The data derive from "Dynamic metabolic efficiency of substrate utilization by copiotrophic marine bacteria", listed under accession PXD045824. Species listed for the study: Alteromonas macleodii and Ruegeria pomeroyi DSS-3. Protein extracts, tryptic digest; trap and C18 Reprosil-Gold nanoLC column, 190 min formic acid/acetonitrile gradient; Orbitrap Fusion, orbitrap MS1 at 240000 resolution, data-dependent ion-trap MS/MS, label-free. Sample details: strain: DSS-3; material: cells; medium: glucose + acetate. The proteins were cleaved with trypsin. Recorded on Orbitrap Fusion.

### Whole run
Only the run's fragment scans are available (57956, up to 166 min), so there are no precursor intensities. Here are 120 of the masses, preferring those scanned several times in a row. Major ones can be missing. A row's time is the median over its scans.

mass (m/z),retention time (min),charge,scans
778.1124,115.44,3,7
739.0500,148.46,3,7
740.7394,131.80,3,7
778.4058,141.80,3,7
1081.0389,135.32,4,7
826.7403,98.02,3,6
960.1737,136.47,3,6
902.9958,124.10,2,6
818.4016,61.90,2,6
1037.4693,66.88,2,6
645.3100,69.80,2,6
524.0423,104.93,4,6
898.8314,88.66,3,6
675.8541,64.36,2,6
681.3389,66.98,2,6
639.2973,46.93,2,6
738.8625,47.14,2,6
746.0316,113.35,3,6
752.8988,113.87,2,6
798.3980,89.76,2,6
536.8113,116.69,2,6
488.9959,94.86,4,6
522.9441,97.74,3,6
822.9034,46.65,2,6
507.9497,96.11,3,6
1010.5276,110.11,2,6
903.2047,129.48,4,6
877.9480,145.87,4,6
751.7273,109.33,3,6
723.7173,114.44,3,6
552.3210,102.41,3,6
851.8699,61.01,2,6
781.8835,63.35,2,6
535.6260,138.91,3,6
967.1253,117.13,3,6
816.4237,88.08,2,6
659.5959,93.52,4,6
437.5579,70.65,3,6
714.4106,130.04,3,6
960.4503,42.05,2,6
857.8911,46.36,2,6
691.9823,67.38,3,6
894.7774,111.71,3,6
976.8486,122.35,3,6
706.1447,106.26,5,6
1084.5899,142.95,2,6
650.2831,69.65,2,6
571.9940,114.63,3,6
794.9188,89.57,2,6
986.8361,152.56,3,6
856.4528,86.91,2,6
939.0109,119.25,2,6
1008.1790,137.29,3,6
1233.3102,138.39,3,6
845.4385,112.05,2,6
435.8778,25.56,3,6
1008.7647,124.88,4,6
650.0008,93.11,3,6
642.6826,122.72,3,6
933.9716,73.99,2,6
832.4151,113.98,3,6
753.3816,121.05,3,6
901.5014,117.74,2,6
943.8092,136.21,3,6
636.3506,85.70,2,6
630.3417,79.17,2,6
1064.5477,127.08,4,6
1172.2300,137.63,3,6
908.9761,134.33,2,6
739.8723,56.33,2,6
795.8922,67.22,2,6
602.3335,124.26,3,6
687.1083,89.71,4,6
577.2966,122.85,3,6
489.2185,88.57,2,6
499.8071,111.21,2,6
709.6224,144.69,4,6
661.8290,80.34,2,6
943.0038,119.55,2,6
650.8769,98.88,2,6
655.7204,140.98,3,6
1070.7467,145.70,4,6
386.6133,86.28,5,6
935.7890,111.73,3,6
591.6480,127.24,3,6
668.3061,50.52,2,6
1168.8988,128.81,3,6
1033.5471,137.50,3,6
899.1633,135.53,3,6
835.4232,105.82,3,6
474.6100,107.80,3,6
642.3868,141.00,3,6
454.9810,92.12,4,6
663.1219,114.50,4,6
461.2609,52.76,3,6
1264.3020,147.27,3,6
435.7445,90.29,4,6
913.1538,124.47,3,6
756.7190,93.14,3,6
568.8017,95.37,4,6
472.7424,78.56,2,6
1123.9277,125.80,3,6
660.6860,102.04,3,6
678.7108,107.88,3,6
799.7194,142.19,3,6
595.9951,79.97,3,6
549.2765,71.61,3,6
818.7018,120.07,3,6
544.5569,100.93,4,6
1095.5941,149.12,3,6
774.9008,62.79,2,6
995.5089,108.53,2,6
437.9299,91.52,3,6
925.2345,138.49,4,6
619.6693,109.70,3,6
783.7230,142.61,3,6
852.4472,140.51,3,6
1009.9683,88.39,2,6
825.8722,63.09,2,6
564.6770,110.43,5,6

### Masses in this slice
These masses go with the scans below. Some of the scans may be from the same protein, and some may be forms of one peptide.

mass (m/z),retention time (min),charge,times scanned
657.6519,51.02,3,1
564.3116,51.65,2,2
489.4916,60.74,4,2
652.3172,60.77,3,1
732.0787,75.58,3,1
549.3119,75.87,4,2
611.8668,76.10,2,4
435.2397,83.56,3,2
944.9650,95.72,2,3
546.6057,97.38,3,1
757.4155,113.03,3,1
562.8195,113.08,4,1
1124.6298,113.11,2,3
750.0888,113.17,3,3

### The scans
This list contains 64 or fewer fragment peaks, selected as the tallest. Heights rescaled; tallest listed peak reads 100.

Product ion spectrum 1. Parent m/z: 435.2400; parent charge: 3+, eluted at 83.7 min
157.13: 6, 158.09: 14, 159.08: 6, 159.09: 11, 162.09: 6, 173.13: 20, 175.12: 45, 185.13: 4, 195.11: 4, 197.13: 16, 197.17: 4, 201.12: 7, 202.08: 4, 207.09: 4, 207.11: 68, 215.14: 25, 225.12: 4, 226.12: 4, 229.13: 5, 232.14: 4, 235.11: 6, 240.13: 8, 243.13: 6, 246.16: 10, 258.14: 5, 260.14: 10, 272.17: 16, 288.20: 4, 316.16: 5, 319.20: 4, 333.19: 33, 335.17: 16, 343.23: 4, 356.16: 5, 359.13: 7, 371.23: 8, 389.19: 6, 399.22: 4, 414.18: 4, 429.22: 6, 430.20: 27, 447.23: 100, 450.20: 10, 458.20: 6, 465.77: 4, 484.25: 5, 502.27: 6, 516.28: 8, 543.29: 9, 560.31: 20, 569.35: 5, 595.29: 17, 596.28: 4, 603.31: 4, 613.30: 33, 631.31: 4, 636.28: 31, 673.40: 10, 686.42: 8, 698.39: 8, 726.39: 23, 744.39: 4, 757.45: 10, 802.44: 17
Labelled peaks: 447.23 y4, 175.12 y1, 613.30 b5-H2O, 333.19 y3, 430.20 y4-NH3, 215.14 a2, 726.39 b6-H2O, 560.31 y5, 802.44 y7, 158.09 y1-NH3, 260.14 int(MK), 673.40 y6, 246.16 y2, 543.29 y5-NH3, 371.23 int(KEL), 240.13 int(KE-H2O), 243.13 b2, 159.08 int(SA), 502.27 b4, 429.22 y4-H2O, 389.19 int(MKE), 484.25 b4-H2O, 258.14 int(KE), 316.16 b5++, 229.13 y2-NH3, 356.16 b3-H2O, 603.31 a5, 631.31 b5, 202.08 int(NS), 225.12 b2-H2O, 744.39 b6, 465.77 y8++
First choice: ELMKELLNSAR
Probability: 0.99
Could also be: -

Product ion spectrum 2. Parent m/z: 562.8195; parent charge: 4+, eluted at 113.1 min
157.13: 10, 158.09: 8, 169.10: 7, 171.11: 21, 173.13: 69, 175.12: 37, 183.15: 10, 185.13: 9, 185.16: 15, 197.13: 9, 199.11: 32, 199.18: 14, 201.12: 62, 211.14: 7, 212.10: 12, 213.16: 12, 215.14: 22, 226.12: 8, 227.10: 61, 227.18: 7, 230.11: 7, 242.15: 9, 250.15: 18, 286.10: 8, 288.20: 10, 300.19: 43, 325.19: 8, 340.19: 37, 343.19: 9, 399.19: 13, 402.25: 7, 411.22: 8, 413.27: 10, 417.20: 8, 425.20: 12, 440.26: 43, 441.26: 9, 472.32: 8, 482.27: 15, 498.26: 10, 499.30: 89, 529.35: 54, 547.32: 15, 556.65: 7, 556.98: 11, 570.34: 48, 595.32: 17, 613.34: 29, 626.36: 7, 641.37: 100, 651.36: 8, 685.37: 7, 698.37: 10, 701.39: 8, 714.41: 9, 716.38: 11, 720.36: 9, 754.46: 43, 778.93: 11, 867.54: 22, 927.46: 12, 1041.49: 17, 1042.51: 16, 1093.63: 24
Labelled peaks: 641.37 y6, 499.30 y4, 173.13 a2, 201.12 b2, 227.10 int(PE), 570.34 y5, 300.19 b3, 754.46 y7, 175.12 y1, 340.19 int(PEI), 199.11 int(PT), 1093.63 y10, 867.54 y8, 215.14 int(IT), 171.11 int(PT-CO), 250.15 y4++, 482.27 y4-NH3, 547.32 y10++, 185.16 int(LV-CO), 199.18 int(IL-CO), 212.10 int(PN), 425.20 int(PTPE), 213.16 int(LV), 716.38 b7, 413.27 b4, 698.37 b7-H2O, 157.13 int(LA-CO), 288.20 y2, 185.13 int(LA), 242.15 int(IQ), 197.13 int(IT-H2O), 417.20 int(ITDS), 701.39 y13-H2O++, 158.09 y1-NH3, 325.19 int(PNI), 226.12 int(QP), 227.18 int(IL), 402.25 y3, 169.10 int(AP)
First choice: SLVITDSIQPTPEILAAPNIR
Probability: 0.99
Could also be: -

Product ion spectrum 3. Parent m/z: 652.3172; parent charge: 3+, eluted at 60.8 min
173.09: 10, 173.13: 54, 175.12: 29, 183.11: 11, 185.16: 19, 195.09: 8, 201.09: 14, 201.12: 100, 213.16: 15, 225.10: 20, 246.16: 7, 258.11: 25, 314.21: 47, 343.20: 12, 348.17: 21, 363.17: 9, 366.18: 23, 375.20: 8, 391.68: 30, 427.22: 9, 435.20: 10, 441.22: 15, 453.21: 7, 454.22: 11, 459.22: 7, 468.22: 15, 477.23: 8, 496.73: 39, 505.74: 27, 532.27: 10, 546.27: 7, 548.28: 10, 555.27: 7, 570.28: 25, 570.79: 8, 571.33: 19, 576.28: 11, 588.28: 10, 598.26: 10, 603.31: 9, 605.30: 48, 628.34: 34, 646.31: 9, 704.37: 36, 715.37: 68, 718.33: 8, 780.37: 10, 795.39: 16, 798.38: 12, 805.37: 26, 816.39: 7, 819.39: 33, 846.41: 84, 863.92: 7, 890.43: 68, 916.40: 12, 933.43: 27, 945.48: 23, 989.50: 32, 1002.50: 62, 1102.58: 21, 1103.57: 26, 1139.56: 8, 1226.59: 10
Labelled peaks: 201.12 a2, 846.41 y8, 715.37 y7, 1002.50 y10, 496.73 b9-H2O++, 628.34 y6, 175.12 y1, 505.74 b9++, 366.18 b3, 945.48 y9, 348.17 b3-H2O, 225.10 int(HS), 795.39 y15++, 468.22 b8-H2O++, 798.38 b7-H2O, 576.28 y16+++, 598.26 b5-H2O, 435.20 b4-H2O, 1226.59 y12, 646.31 p-H2O+++, 1139.56 y11, 195.09 int(HG), 477.23 b8++, 816.39 b7, 863.92 y16++, 546.27 b10-H2O++, 555.27 b10++, 453.21 b4
First choice: EVHSYISHGVMSGPAVER
Probability: 0.99
Could also be: -
Likely co-fragmented peptide: TVLVADVGGTNTR, charge 2, m/z 651.85; its peaks: 314.21 b3, 548.28 y5, 605.30 y6, 704.37 y7, 819.39 y8, 890.43 y9, 989.50 y10, 1102.58 y11

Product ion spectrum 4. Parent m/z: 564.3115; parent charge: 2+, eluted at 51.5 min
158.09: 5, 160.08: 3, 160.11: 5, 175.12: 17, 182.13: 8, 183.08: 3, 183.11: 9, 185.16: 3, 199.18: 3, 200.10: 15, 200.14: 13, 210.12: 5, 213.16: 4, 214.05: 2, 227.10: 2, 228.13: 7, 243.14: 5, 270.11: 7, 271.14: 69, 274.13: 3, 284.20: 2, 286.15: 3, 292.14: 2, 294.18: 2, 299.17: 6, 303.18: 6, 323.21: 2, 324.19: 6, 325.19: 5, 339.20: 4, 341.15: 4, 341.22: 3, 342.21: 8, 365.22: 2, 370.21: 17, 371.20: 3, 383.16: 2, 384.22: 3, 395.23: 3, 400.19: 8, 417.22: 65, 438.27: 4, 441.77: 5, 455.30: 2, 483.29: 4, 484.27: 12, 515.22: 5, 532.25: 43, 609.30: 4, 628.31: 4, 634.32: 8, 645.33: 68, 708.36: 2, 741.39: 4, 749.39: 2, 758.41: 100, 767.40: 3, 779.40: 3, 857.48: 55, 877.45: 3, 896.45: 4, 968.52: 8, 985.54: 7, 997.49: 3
Labelled peaks: 758.41 y7, 271.14 b3, 645.33 y6, 417.22 y4, 857.48 y8, 532.25 y5, 175.12 y1, 370.21 b4, 200.10 int(AQ), 200.14 int(QV-CO), 484.27 y9-H2O++, 400.19 y4-NH3, 342.21 a4, 968.52 y9-NH3, 228.13 int(QV), 985.54 y9, 303.18 y3, 299.17 int(AQV), 243.14 a3, 158.09 y1-NH3, 515.22 y5-NH3, 741.39 y7-NH3, 628.31 y6-NH3, 213.16 int(VL), 483.29 b5, 286.15 y3-NH3, 185.16 int(VL-CO), 341.22 int(QVL), 455.30 a5
First choice: AAQVLLDNGAR
Probability: 0.99
Could also be: -

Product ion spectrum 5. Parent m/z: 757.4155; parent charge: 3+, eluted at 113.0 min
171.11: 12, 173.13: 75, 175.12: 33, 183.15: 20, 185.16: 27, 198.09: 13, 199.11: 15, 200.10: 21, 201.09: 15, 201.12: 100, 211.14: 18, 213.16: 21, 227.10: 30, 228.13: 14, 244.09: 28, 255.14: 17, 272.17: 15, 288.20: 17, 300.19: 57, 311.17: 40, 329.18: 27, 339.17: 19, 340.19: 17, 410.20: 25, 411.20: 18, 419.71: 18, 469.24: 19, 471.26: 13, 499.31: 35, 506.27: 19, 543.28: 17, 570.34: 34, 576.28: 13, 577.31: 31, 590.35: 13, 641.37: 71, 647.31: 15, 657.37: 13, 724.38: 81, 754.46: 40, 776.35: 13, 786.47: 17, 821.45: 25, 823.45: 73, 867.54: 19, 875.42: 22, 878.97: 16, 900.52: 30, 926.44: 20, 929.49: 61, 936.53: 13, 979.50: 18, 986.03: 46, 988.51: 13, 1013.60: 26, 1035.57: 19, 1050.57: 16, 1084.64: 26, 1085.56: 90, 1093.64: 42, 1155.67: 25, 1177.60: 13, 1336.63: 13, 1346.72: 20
Against scan 2, this peptide measures about 21.98 Da heavier. The peaks in common include scan 2's b3, y1, y2, y5, y6, y7, y8 and y10.
Labelled peaks: 201.12 b2, 173.13 a2, 641.37 y6, 929.49 y17++, 300.19 b3, 986.03 y18++, 1093.64 y10, 311.17 int(SIQ-H2O), 754.46 y7, 570.34 y5, 175.12 y1, 329.18 int(SIQ), 1035.57 y19++, 867.54 y8, 979.50 b9, 340.19 int(PEI), 288.20 y2, 878.97 y16++, 1177.60 b11
First choice: SLVITDSIQPTPEILAAPNIR and a sodium ion in place of a proton (+21.982 Da), position not fixed by the fragments
Probability: 0.90
Could also be: -

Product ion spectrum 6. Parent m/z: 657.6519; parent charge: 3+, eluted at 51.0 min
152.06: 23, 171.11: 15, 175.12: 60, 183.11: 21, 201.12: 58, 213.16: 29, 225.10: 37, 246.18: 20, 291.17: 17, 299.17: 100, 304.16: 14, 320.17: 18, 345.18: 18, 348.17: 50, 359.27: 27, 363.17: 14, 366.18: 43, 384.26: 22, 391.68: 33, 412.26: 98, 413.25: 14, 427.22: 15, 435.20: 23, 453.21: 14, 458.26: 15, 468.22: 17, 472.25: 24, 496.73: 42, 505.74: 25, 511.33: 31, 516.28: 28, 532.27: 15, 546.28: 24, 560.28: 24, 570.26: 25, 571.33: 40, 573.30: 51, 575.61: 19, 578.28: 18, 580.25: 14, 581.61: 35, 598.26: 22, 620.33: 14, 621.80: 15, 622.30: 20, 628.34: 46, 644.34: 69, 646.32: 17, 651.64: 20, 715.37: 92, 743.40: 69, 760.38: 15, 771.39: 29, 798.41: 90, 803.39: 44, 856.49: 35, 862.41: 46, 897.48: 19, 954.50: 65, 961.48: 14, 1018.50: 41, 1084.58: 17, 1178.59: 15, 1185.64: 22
Relative to scan 3, the neutral mass is about 16.00 Da heavier. The peaks in common include scan 3's b3, b4, b9++, y1, y6 and y7. Moved by the same mass, divided by the ion's charge: that scan's y8 to 862.41, y9 to 961.48, y10 to 1018.50, y15++ to 803.39, y16+++ to 581.61.
Labelled peaks: 715.37 y7, 798.41 y8-CH4SO, 954.50 y10-CH4SO, 175.12 y1, 201.12 a2, 348.17 b3-H2O, 862.41 y8, 628.34 y6, 803.39 y15++, 366.18 b3, 496.73 b9-H2O++, 1018.50 y10, 571.33 y5, 581.61 y16+++, 771.39 y15-CH4SO++, 505.74 b9++, 435.20 b4-H2O, 598.26 b5-H2O, 651.64 p-H2O+++, 622.30 y12++ 13C, 897.48 y9-CH4SO, 578.28 y11++, 468.22 b8-H2O++, 1178.59 y12-CH4SO, 621.80 y12++, 304.16 y2, 961.48 y9, 453.21 b4
First choice: EVHSYISHGVM[Oxidation]SGPAVER
Probability: 0.99
Could also be: -
Likely co-fragmented peptide: KTDLLVAGPGAGSK, charge 2, m/z 657.37; its peaks: 291.17 y3, 345.18 b3, 458.26 b4, 516.28 y6, 573.30 y7, 644.34 y8, 743.40 y9, 856.49 y10

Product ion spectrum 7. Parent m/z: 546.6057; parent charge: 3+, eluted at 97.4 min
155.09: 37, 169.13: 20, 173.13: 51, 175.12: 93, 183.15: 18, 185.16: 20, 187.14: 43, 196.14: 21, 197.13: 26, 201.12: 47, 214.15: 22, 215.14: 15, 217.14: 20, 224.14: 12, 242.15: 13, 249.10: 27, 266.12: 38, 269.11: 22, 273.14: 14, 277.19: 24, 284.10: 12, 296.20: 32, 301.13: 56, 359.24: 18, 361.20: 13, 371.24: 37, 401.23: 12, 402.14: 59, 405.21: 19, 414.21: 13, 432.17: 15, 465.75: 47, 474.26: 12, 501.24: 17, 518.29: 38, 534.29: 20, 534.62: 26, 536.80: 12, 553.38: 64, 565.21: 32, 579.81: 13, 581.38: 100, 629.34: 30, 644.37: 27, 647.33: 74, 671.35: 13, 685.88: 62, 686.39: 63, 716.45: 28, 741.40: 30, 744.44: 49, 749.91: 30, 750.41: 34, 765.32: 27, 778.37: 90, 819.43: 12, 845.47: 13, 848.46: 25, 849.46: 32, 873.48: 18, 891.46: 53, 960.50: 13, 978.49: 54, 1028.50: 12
Labelled peaks: 581.38 b5, 553.38 a5, 402.14 y3, 744.44 b6, 187.14 a2, 371.24 b3, 565.21 y4, 716.45 a6, 765.32 y6, 197.13 b2-H2O, 873.48 b7, 501.24 int(SLYH), 215.14 b2, 432.17 int(YHM), 414.21 int(LYH)
First choice: TLRPIYESLYHMD
Probability: 0.99
Could also be: -
Likely co-fragmented peptide: LSLMELTER, charge 2, m/z 546.29; its peaks: 175.12 y1, 201.12 b2, 405.21 y3, 518.29 y4, 647.33 y5, 778.37 y6, 891.46 y7, 978.49 y8

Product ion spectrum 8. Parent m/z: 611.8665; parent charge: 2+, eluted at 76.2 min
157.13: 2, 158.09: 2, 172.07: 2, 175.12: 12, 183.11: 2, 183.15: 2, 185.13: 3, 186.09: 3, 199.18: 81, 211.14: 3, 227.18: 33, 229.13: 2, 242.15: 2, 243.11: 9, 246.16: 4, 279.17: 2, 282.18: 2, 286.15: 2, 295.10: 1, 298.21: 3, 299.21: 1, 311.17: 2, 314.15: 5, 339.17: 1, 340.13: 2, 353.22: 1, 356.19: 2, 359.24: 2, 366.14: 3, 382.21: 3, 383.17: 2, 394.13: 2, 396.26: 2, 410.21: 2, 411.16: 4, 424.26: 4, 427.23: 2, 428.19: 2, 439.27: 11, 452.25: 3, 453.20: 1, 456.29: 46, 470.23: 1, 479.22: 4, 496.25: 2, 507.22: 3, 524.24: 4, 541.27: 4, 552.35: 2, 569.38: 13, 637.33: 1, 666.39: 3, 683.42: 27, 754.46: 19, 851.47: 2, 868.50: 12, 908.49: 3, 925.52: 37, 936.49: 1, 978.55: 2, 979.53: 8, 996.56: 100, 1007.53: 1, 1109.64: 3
Labelled peaks: 996.56 y10, 199.18 a2, 456.29 y4, 925.52 y9, 227.18 b2, 683.42 y6, 754.46 y7, 569.38 y5, 868.50 y8, 175.12 y1, 439.27 y4-NH3, 243.11 int(AGN), 979.53 y10-NH3, 314.15 int(AGNA), 246.16 y2, 298.21 b3, 908.49 y9-NH3, 1109.64 y11, 452.25 b5-NH3, 185.13 int(IA), 666.39 y6-NH3, 211.14 int(LP), 186.09 int(NA), 157.13 int(IA-CO), 183.15 int(LP-CO), 158.09 y1-NH3, 242.15 int(IAG), 172.07 int(GN), 359.24 y3, 282.18 int(PLA), 229.13 y2-NH3, 851.47 y8-NH3, 356.19 int(IAGN), 552.35 y5-NH3, 637.33 b7-NH3
First choice: LIAGNANLPLAR
Probability: 0.99
Could also be: -

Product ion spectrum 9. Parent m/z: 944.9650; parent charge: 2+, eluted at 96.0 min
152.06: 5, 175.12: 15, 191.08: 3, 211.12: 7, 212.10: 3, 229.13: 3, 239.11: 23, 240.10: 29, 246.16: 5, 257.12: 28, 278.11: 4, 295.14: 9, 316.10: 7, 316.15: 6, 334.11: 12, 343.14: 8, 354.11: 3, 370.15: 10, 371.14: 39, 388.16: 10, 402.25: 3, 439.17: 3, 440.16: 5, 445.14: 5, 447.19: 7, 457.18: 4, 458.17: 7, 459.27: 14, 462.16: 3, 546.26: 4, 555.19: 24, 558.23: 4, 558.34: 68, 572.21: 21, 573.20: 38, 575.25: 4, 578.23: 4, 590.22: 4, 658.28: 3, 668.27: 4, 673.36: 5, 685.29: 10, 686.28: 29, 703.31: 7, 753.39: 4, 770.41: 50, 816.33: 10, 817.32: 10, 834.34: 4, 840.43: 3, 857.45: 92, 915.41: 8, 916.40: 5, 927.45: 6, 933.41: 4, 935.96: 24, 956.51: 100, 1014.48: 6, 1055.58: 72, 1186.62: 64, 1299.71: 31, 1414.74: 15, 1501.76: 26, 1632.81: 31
Labelled peaks: 956.51 y10, 857.45 y9, 1055.58 y11, 558.34 y6, 1186.62 y12, 770.41 y8, 371.14 b3-NH3, 573.20 b5-NH3, 1299.71 y13, 1632.81 y16, 240.10 b2-NH3, 686.28 b6-NH3, 257.12 b2, 1501.76 y15, 935.96 p-H2O++, 239.11 b2-H2O, 572.21 b5-H2O, 175.12 y1, 1414.74 y14, 459.27 y5, 334.11 int(MSD), 817.32 b7-NH3, 388.16 b3, 685.29 b6-H2O, 370.15 b3-H2O, 816.33 b7-H2O, 915.41 b8-H2O, 316.10 int(MSD-H2O), 447.19 int(MSDL), 703.31 b6, 458.17 b4-NH3, 316.15 int(SDL), 1014.48 b9-H2O, 246.16 y2, 673.36 y7, 933.41 b8, 834.34 b7, 590.22 b5, 753.39 y8-NH3, 229.13 a2, 402.25 y4, 462.16 int(QMSD)
First choice: QQMSDLMVVSPDVGGVAR
Probability: 0.99
Could also be: -

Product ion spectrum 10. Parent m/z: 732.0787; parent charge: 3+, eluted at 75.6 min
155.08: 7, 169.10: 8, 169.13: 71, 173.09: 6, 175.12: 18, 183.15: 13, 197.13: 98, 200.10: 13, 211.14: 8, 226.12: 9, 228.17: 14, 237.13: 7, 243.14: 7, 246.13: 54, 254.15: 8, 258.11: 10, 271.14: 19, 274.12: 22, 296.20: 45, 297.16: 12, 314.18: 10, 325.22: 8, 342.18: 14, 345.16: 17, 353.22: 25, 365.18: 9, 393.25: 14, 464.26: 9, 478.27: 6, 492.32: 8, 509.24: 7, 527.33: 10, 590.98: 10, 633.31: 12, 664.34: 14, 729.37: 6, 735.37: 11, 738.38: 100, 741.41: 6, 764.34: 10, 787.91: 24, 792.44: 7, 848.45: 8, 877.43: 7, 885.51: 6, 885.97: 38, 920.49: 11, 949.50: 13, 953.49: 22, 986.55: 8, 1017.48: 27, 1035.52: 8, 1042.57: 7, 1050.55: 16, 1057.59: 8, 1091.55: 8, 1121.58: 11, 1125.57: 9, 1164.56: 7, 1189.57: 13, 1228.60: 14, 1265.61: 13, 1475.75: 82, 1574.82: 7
Labelled peaks: 738.38 y13++, 1475.75 y13, 296.20 int(VPV), 885.97 y16++, 787.91 y14++, 175.12 y1, 664.34 y6, 393.25 int(PVPV), 228.17 b2, 1265.61 y11, 297.16 y5++, 633.31 y11++, 920.49 y8, 464.26 y4, 1035.52 y9, 492.32 int(PVPVV), 211.14 b2-NH3, 325.22 b3, 1164.56 y10, 1574.82 y14, 792.44 y7, 729.37 y13-H2O++
First choice: VKPVPVVPLTEDQKAEFAAR
Probability: 0.99
Could also be: -
Likely co-fragmented peptide: C[Carbamidomethyl]IATPDM[Oxidation]MPVVGR, charge 2, m/z 731.85; its peaks: 274.12 b2, 345.16 b3, 527.33 y5, 1017.48 y9, 1189.57 y11

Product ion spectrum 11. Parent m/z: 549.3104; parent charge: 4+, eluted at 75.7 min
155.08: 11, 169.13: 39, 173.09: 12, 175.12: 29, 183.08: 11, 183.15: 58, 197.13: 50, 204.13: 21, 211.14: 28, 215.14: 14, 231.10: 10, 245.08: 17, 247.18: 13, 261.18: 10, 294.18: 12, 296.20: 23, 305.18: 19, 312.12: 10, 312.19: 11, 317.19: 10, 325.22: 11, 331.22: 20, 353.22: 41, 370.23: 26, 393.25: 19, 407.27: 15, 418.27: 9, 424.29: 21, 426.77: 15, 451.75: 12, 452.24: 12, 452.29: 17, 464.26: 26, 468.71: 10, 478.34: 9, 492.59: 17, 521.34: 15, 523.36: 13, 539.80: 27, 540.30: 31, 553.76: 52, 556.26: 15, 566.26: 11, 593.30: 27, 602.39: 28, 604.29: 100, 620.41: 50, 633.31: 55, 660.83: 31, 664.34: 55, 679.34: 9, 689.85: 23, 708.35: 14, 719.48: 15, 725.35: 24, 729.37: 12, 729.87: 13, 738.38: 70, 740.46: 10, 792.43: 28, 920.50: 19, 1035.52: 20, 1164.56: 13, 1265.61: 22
Same neutral mass as scan 10, at another charge and at about the same time. Recurring here: that scan's y6, y7, y8, y9, y10, y11, y11++ and y13++.
Labelled peaks: 738.38 y13++, 664.34 y6, 633.31 y11++, 620.41 b6, 197.13 int(PV), 169.13 int(PV-CO), 175.12 y1, 211.14 b2-NH3, 792.43 y7, 593.30 y5, 464.26 y4, 689.85 y12++, 296.20 int(VPV), 1265.61 y11, 424.29 b4, 204.13 b4-NH3++, 1035.52 y9, 920.50 y8, 393.25 int(PVPV), 245.08 int(ED), 492.59 y13+++, 521.34 b5, 556.26 int(PLTED), 719.48 b7, 407.27 b4-NH3, 215.14 int(LT), 1164.56 y10, 729.87 y13-NH3++, 729.37 y13-H2O++, 452.24 y8-NH3++, 451.75 y8-H2O++, 294.18 int(PVP), 325.22 b3, 312.19 int(PLT), 231.10 int(TE), 261.18 b5++, 317.19 y3
First choice: VKPVPVVPLTEDQKAEFAAR
Probability: 0.99
Could also be: -

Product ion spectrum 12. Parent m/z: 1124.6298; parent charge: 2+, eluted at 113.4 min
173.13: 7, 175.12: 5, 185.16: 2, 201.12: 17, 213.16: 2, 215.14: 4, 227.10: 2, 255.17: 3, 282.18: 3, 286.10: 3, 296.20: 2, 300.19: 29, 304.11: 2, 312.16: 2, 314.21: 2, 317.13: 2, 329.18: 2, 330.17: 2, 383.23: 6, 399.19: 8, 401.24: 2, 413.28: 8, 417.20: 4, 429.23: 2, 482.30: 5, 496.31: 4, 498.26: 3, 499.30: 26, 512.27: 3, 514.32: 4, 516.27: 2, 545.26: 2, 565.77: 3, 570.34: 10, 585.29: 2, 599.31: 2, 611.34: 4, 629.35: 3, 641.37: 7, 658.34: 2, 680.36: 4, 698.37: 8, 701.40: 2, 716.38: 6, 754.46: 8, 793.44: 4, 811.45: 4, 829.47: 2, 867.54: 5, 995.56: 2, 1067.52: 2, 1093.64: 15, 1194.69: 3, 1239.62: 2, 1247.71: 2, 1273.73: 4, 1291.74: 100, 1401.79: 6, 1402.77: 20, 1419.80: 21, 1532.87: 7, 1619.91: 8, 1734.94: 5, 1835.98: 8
The same neutral mass as scan 2, at another charge and at about the same time. The peaks in common include scan 2's b7, y1, y4, y5, y6, y7, y8 and y10.
Labelled peaks: 1291.74 y12, 300.19 b3, 499.30 y4, 1419.80 y13, 1402.77 y13-NH3, 201.12 b2, 1093.64 y10, 570.34 y5, 698.37 b7-H2O, 1835.98 y17, 413.28 b4, 1619.91 y15, 754.46 y7, 1532.87 y14, 641.37 y6, 173.13 a2, 716.38 b7, 1401.79 y13-H2O, 1734.94 y16, 175.12 y1, 867.54 y8, 811.45 b8-H2O, 611.34 b6-H2O, 417.20 int(ITDS), 1273.73 y12-H2O, 215.14 int(IT), 514.32 b5, 496.31 b5-H2O, 1194.69 y11, 629.35 b6, 286.10 int(TDS-H2O), 282.18 b3-H2O, 304.11 int(TDS), 701.40 y13-H2O++, 213.16 int(LV), 296.20 int(VIT-H2O), 314.21 int(VIT), 185.16 int(LV-CO), 329.18 int(SIQ), 312.16 int(ITD-H2O), 429.23 int(VITD), 227.10 int(PE), 330.17 int(ITD)
First choice: SLVITDSIQPTPEILAAPNIR
Probability: 0.99
Could also be: -

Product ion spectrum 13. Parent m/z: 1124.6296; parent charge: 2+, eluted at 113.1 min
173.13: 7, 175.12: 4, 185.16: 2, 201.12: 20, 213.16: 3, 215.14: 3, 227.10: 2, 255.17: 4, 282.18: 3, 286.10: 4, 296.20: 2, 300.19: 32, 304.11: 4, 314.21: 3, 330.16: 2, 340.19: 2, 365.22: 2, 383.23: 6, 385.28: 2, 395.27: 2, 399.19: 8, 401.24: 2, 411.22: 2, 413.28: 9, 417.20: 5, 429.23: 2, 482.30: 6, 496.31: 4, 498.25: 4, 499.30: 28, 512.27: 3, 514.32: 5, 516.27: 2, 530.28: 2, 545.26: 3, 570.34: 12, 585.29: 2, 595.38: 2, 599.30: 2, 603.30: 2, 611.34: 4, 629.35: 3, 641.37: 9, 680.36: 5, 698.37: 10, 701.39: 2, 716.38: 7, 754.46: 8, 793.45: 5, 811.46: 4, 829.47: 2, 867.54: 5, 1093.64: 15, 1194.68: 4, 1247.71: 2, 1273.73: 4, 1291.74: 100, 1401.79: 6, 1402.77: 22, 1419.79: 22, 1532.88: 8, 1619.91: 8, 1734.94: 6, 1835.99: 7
Same precursor as scan 12 and at about the same time. The peaks in common include scan 12's y10, y11, y12, y13, y14, y15, y16 and y17.
Labelled peaks: 1291.74 y12, 300.19 b3, 499.30 y4, 1419.79 y13, 1402.77 y13-NH3, 201.12 b2, 1093.64 y10, 570.34 y5, 698.37 b7-H2O, 413.28 b4, 641.37 y6, 754.46 y7, 1619.91 y15, 1532.88 y14, 173.13 a2, 1835.99 y17, 716.38 b7, 1734.94 y16, 1401.79 y13-H2O, 867.54 y8, 417.20 int(ITDS), 514.32 b5, 811.46 b8-H2O, 611.34 b6-H2O, 496.31 b5-H2O, 286.10 int(TDS-H2O), 175.12 y1, 1194.68 y11, 1273.73 y12-H2O, 304.11 int(TDS), 215.14 int(IT), 629.35 b6, 213.16 int(LV), 282.18 b3-H2O, 314.21 int(VIT), 185.16 int(LV-CO), 395.27 b4-H2O, 340.19 int(PEI), 385.28 a4, 296.20 int(VIT-H2O), 429.23 int(VITD), 227.10 int(PE), 701.39 y13-H2O++, 829.47 b8, 330.16 int(ITD)
First choice: SLVITDSIQPTPEILAAPNIR
Probability: 0.99
Could also be: -

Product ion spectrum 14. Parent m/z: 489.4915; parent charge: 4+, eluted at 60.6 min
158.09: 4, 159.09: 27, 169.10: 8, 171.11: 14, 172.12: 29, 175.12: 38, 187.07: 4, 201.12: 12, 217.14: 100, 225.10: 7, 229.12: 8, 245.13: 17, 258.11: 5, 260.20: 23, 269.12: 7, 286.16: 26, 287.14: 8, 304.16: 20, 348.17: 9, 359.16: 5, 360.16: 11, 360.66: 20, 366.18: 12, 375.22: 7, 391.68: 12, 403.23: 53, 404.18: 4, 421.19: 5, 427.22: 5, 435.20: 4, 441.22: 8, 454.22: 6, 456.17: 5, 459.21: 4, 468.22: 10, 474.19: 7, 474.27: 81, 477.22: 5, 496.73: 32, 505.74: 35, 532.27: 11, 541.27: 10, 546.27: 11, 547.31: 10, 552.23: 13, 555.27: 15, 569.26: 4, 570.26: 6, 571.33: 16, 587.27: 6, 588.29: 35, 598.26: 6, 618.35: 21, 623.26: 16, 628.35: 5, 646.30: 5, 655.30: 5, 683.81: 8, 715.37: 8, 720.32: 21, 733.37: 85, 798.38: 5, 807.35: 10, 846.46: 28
Same neutral mass as scan 3, at another charge and at about the same time. The peaks in common include scan 3's b3, b9++, b10++, y1, y6 and y7.
Labelled peaks: 474.27 y4, 403.23 y3, 175.12 y1, 505.74 b9++, 496.73 b9-H2O++, 286.16 y5++, 304.16 y2, 571.33 y5, 555.27 b10++, 171.11 int(AV), 366.18 b3, 201.12 a2, 546.27 b10-H2O++, 468.22 b8-H2O++, 348.17 b3-H2O, 287.14 y2-NH3, 169.10 int(PA), 229.12 b2, 683.81 b13-H2O++, 715.37 y7, 225.10 int(HS), 598.26 b5-H2O, 655.30 b12-H2O++, 798.38 b7-H2O, 628.35 y6, 158.09 y1-NH3, 435.20 b4-H2O
First choice: EVHSYISHGVMSGPAVER
Probability: 0.99
Could also be: -

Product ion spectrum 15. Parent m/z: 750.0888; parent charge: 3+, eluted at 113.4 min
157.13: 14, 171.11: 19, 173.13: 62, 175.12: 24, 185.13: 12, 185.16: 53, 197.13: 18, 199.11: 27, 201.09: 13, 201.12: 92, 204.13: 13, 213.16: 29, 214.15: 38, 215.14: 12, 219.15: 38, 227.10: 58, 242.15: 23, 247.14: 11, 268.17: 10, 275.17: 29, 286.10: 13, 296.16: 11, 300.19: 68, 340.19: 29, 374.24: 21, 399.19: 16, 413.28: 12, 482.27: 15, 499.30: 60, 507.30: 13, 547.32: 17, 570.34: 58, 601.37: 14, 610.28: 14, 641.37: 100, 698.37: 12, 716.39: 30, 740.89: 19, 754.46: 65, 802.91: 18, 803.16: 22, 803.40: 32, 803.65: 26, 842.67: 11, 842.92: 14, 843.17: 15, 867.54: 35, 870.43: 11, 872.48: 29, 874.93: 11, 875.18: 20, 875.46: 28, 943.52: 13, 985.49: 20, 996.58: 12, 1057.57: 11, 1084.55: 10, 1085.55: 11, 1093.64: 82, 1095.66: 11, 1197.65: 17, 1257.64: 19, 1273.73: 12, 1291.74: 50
Same neutral mass as scan 13, in a different charge state and at about the same time. Recurring here: scan 13's y1, y4, y5, y6, y7, y8, y10 and y12.
Labelled peaks: 641.37 y6, 201.12 b2, 1093.64 y10, 300.19 b3, 754.46 y7, 173.13 a2, 499.30 y4, 227.10 int(PE), 570.34 y5, 185.16 int(LV-CO), 1291.74 y12, 214.15 int(IQ-CO), 867.54 y8, 340.19 int(PEI), 213.16 int(LV), 199.11 int(PT), 175.12 y1, 242.15 int(IQ), 171.11 int(PT-CO), 197.13 int(IT-H2O), 547.32 y10++, 482.27 y4-NH3, 157.13 int(LA-CO), 413.28 b4, 1273.73 y12-H2O, 215.14 int(IT), 185.13 int(LA), 698.37 b7-H2O, 996.58 y9, 296.16 int(PTP)
First choice: SLVITDSIQPTPEILAAPNIR
Probability: 0.99
Could also be: -

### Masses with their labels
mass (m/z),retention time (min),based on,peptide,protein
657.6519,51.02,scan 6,EVHSYISHGVM[Oxidation]SGPAVER,prs
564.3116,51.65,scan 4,AAQVLLDNGAR,prs
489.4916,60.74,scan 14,EVHSYISHGVMSGPAVER,prs
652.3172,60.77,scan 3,EVHSYISHGVMSGPAVER,prs
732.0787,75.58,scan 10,VKPVPVVPLTEDQKAEFAAR,Rhamnosyl transferase (Q5LMR1)
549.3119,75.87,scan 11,VKPVPVVPLTEDQKAEFAAR,Rhamnosyl transferase (Q5LMR1)
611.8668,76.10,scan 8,LIAGNANLPLAR,prs
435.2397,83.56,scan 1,ELMKELLNSAR,Rhamnosyl transferase (Q5LMR1)
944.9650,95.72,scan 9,QQMSDLMVVSPDVGGVAR,prs
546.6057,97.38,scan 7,TLRPIYESLYHMD,prs
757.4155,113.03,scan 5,"SLVITDSIQPTPEILAAPNIR plus a sodium ion in place of a proton (+21.982 Da), site not determined",prs
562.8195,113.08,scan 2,SLVITDSIQPTPEILAAPNIR,prs
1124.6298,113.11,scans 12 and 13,SLVITDSIQPTPEILAAPNIR,prs
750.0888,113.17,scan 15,SLVITDSIQPTPEILAAPNIR,prs

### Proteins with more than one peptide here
- Scans 1, 10 and 11: 2 peptides of Rhamnosyl transferase (SPO3502, Q5LMR1). These scans cover residues 105-115 and 239-258 of its 273 residues.
- Scans 2, 3, 4, 5, 6, 7, 8, 9, 12, 13, 14 and 15: 6 peptides of Ribose-phosphate pyrophosphokinase (prs, Q5LNP4). These scans cover residues 9-20, 170-187, 242-270, 278-298 and 327-339 of its 339 residues.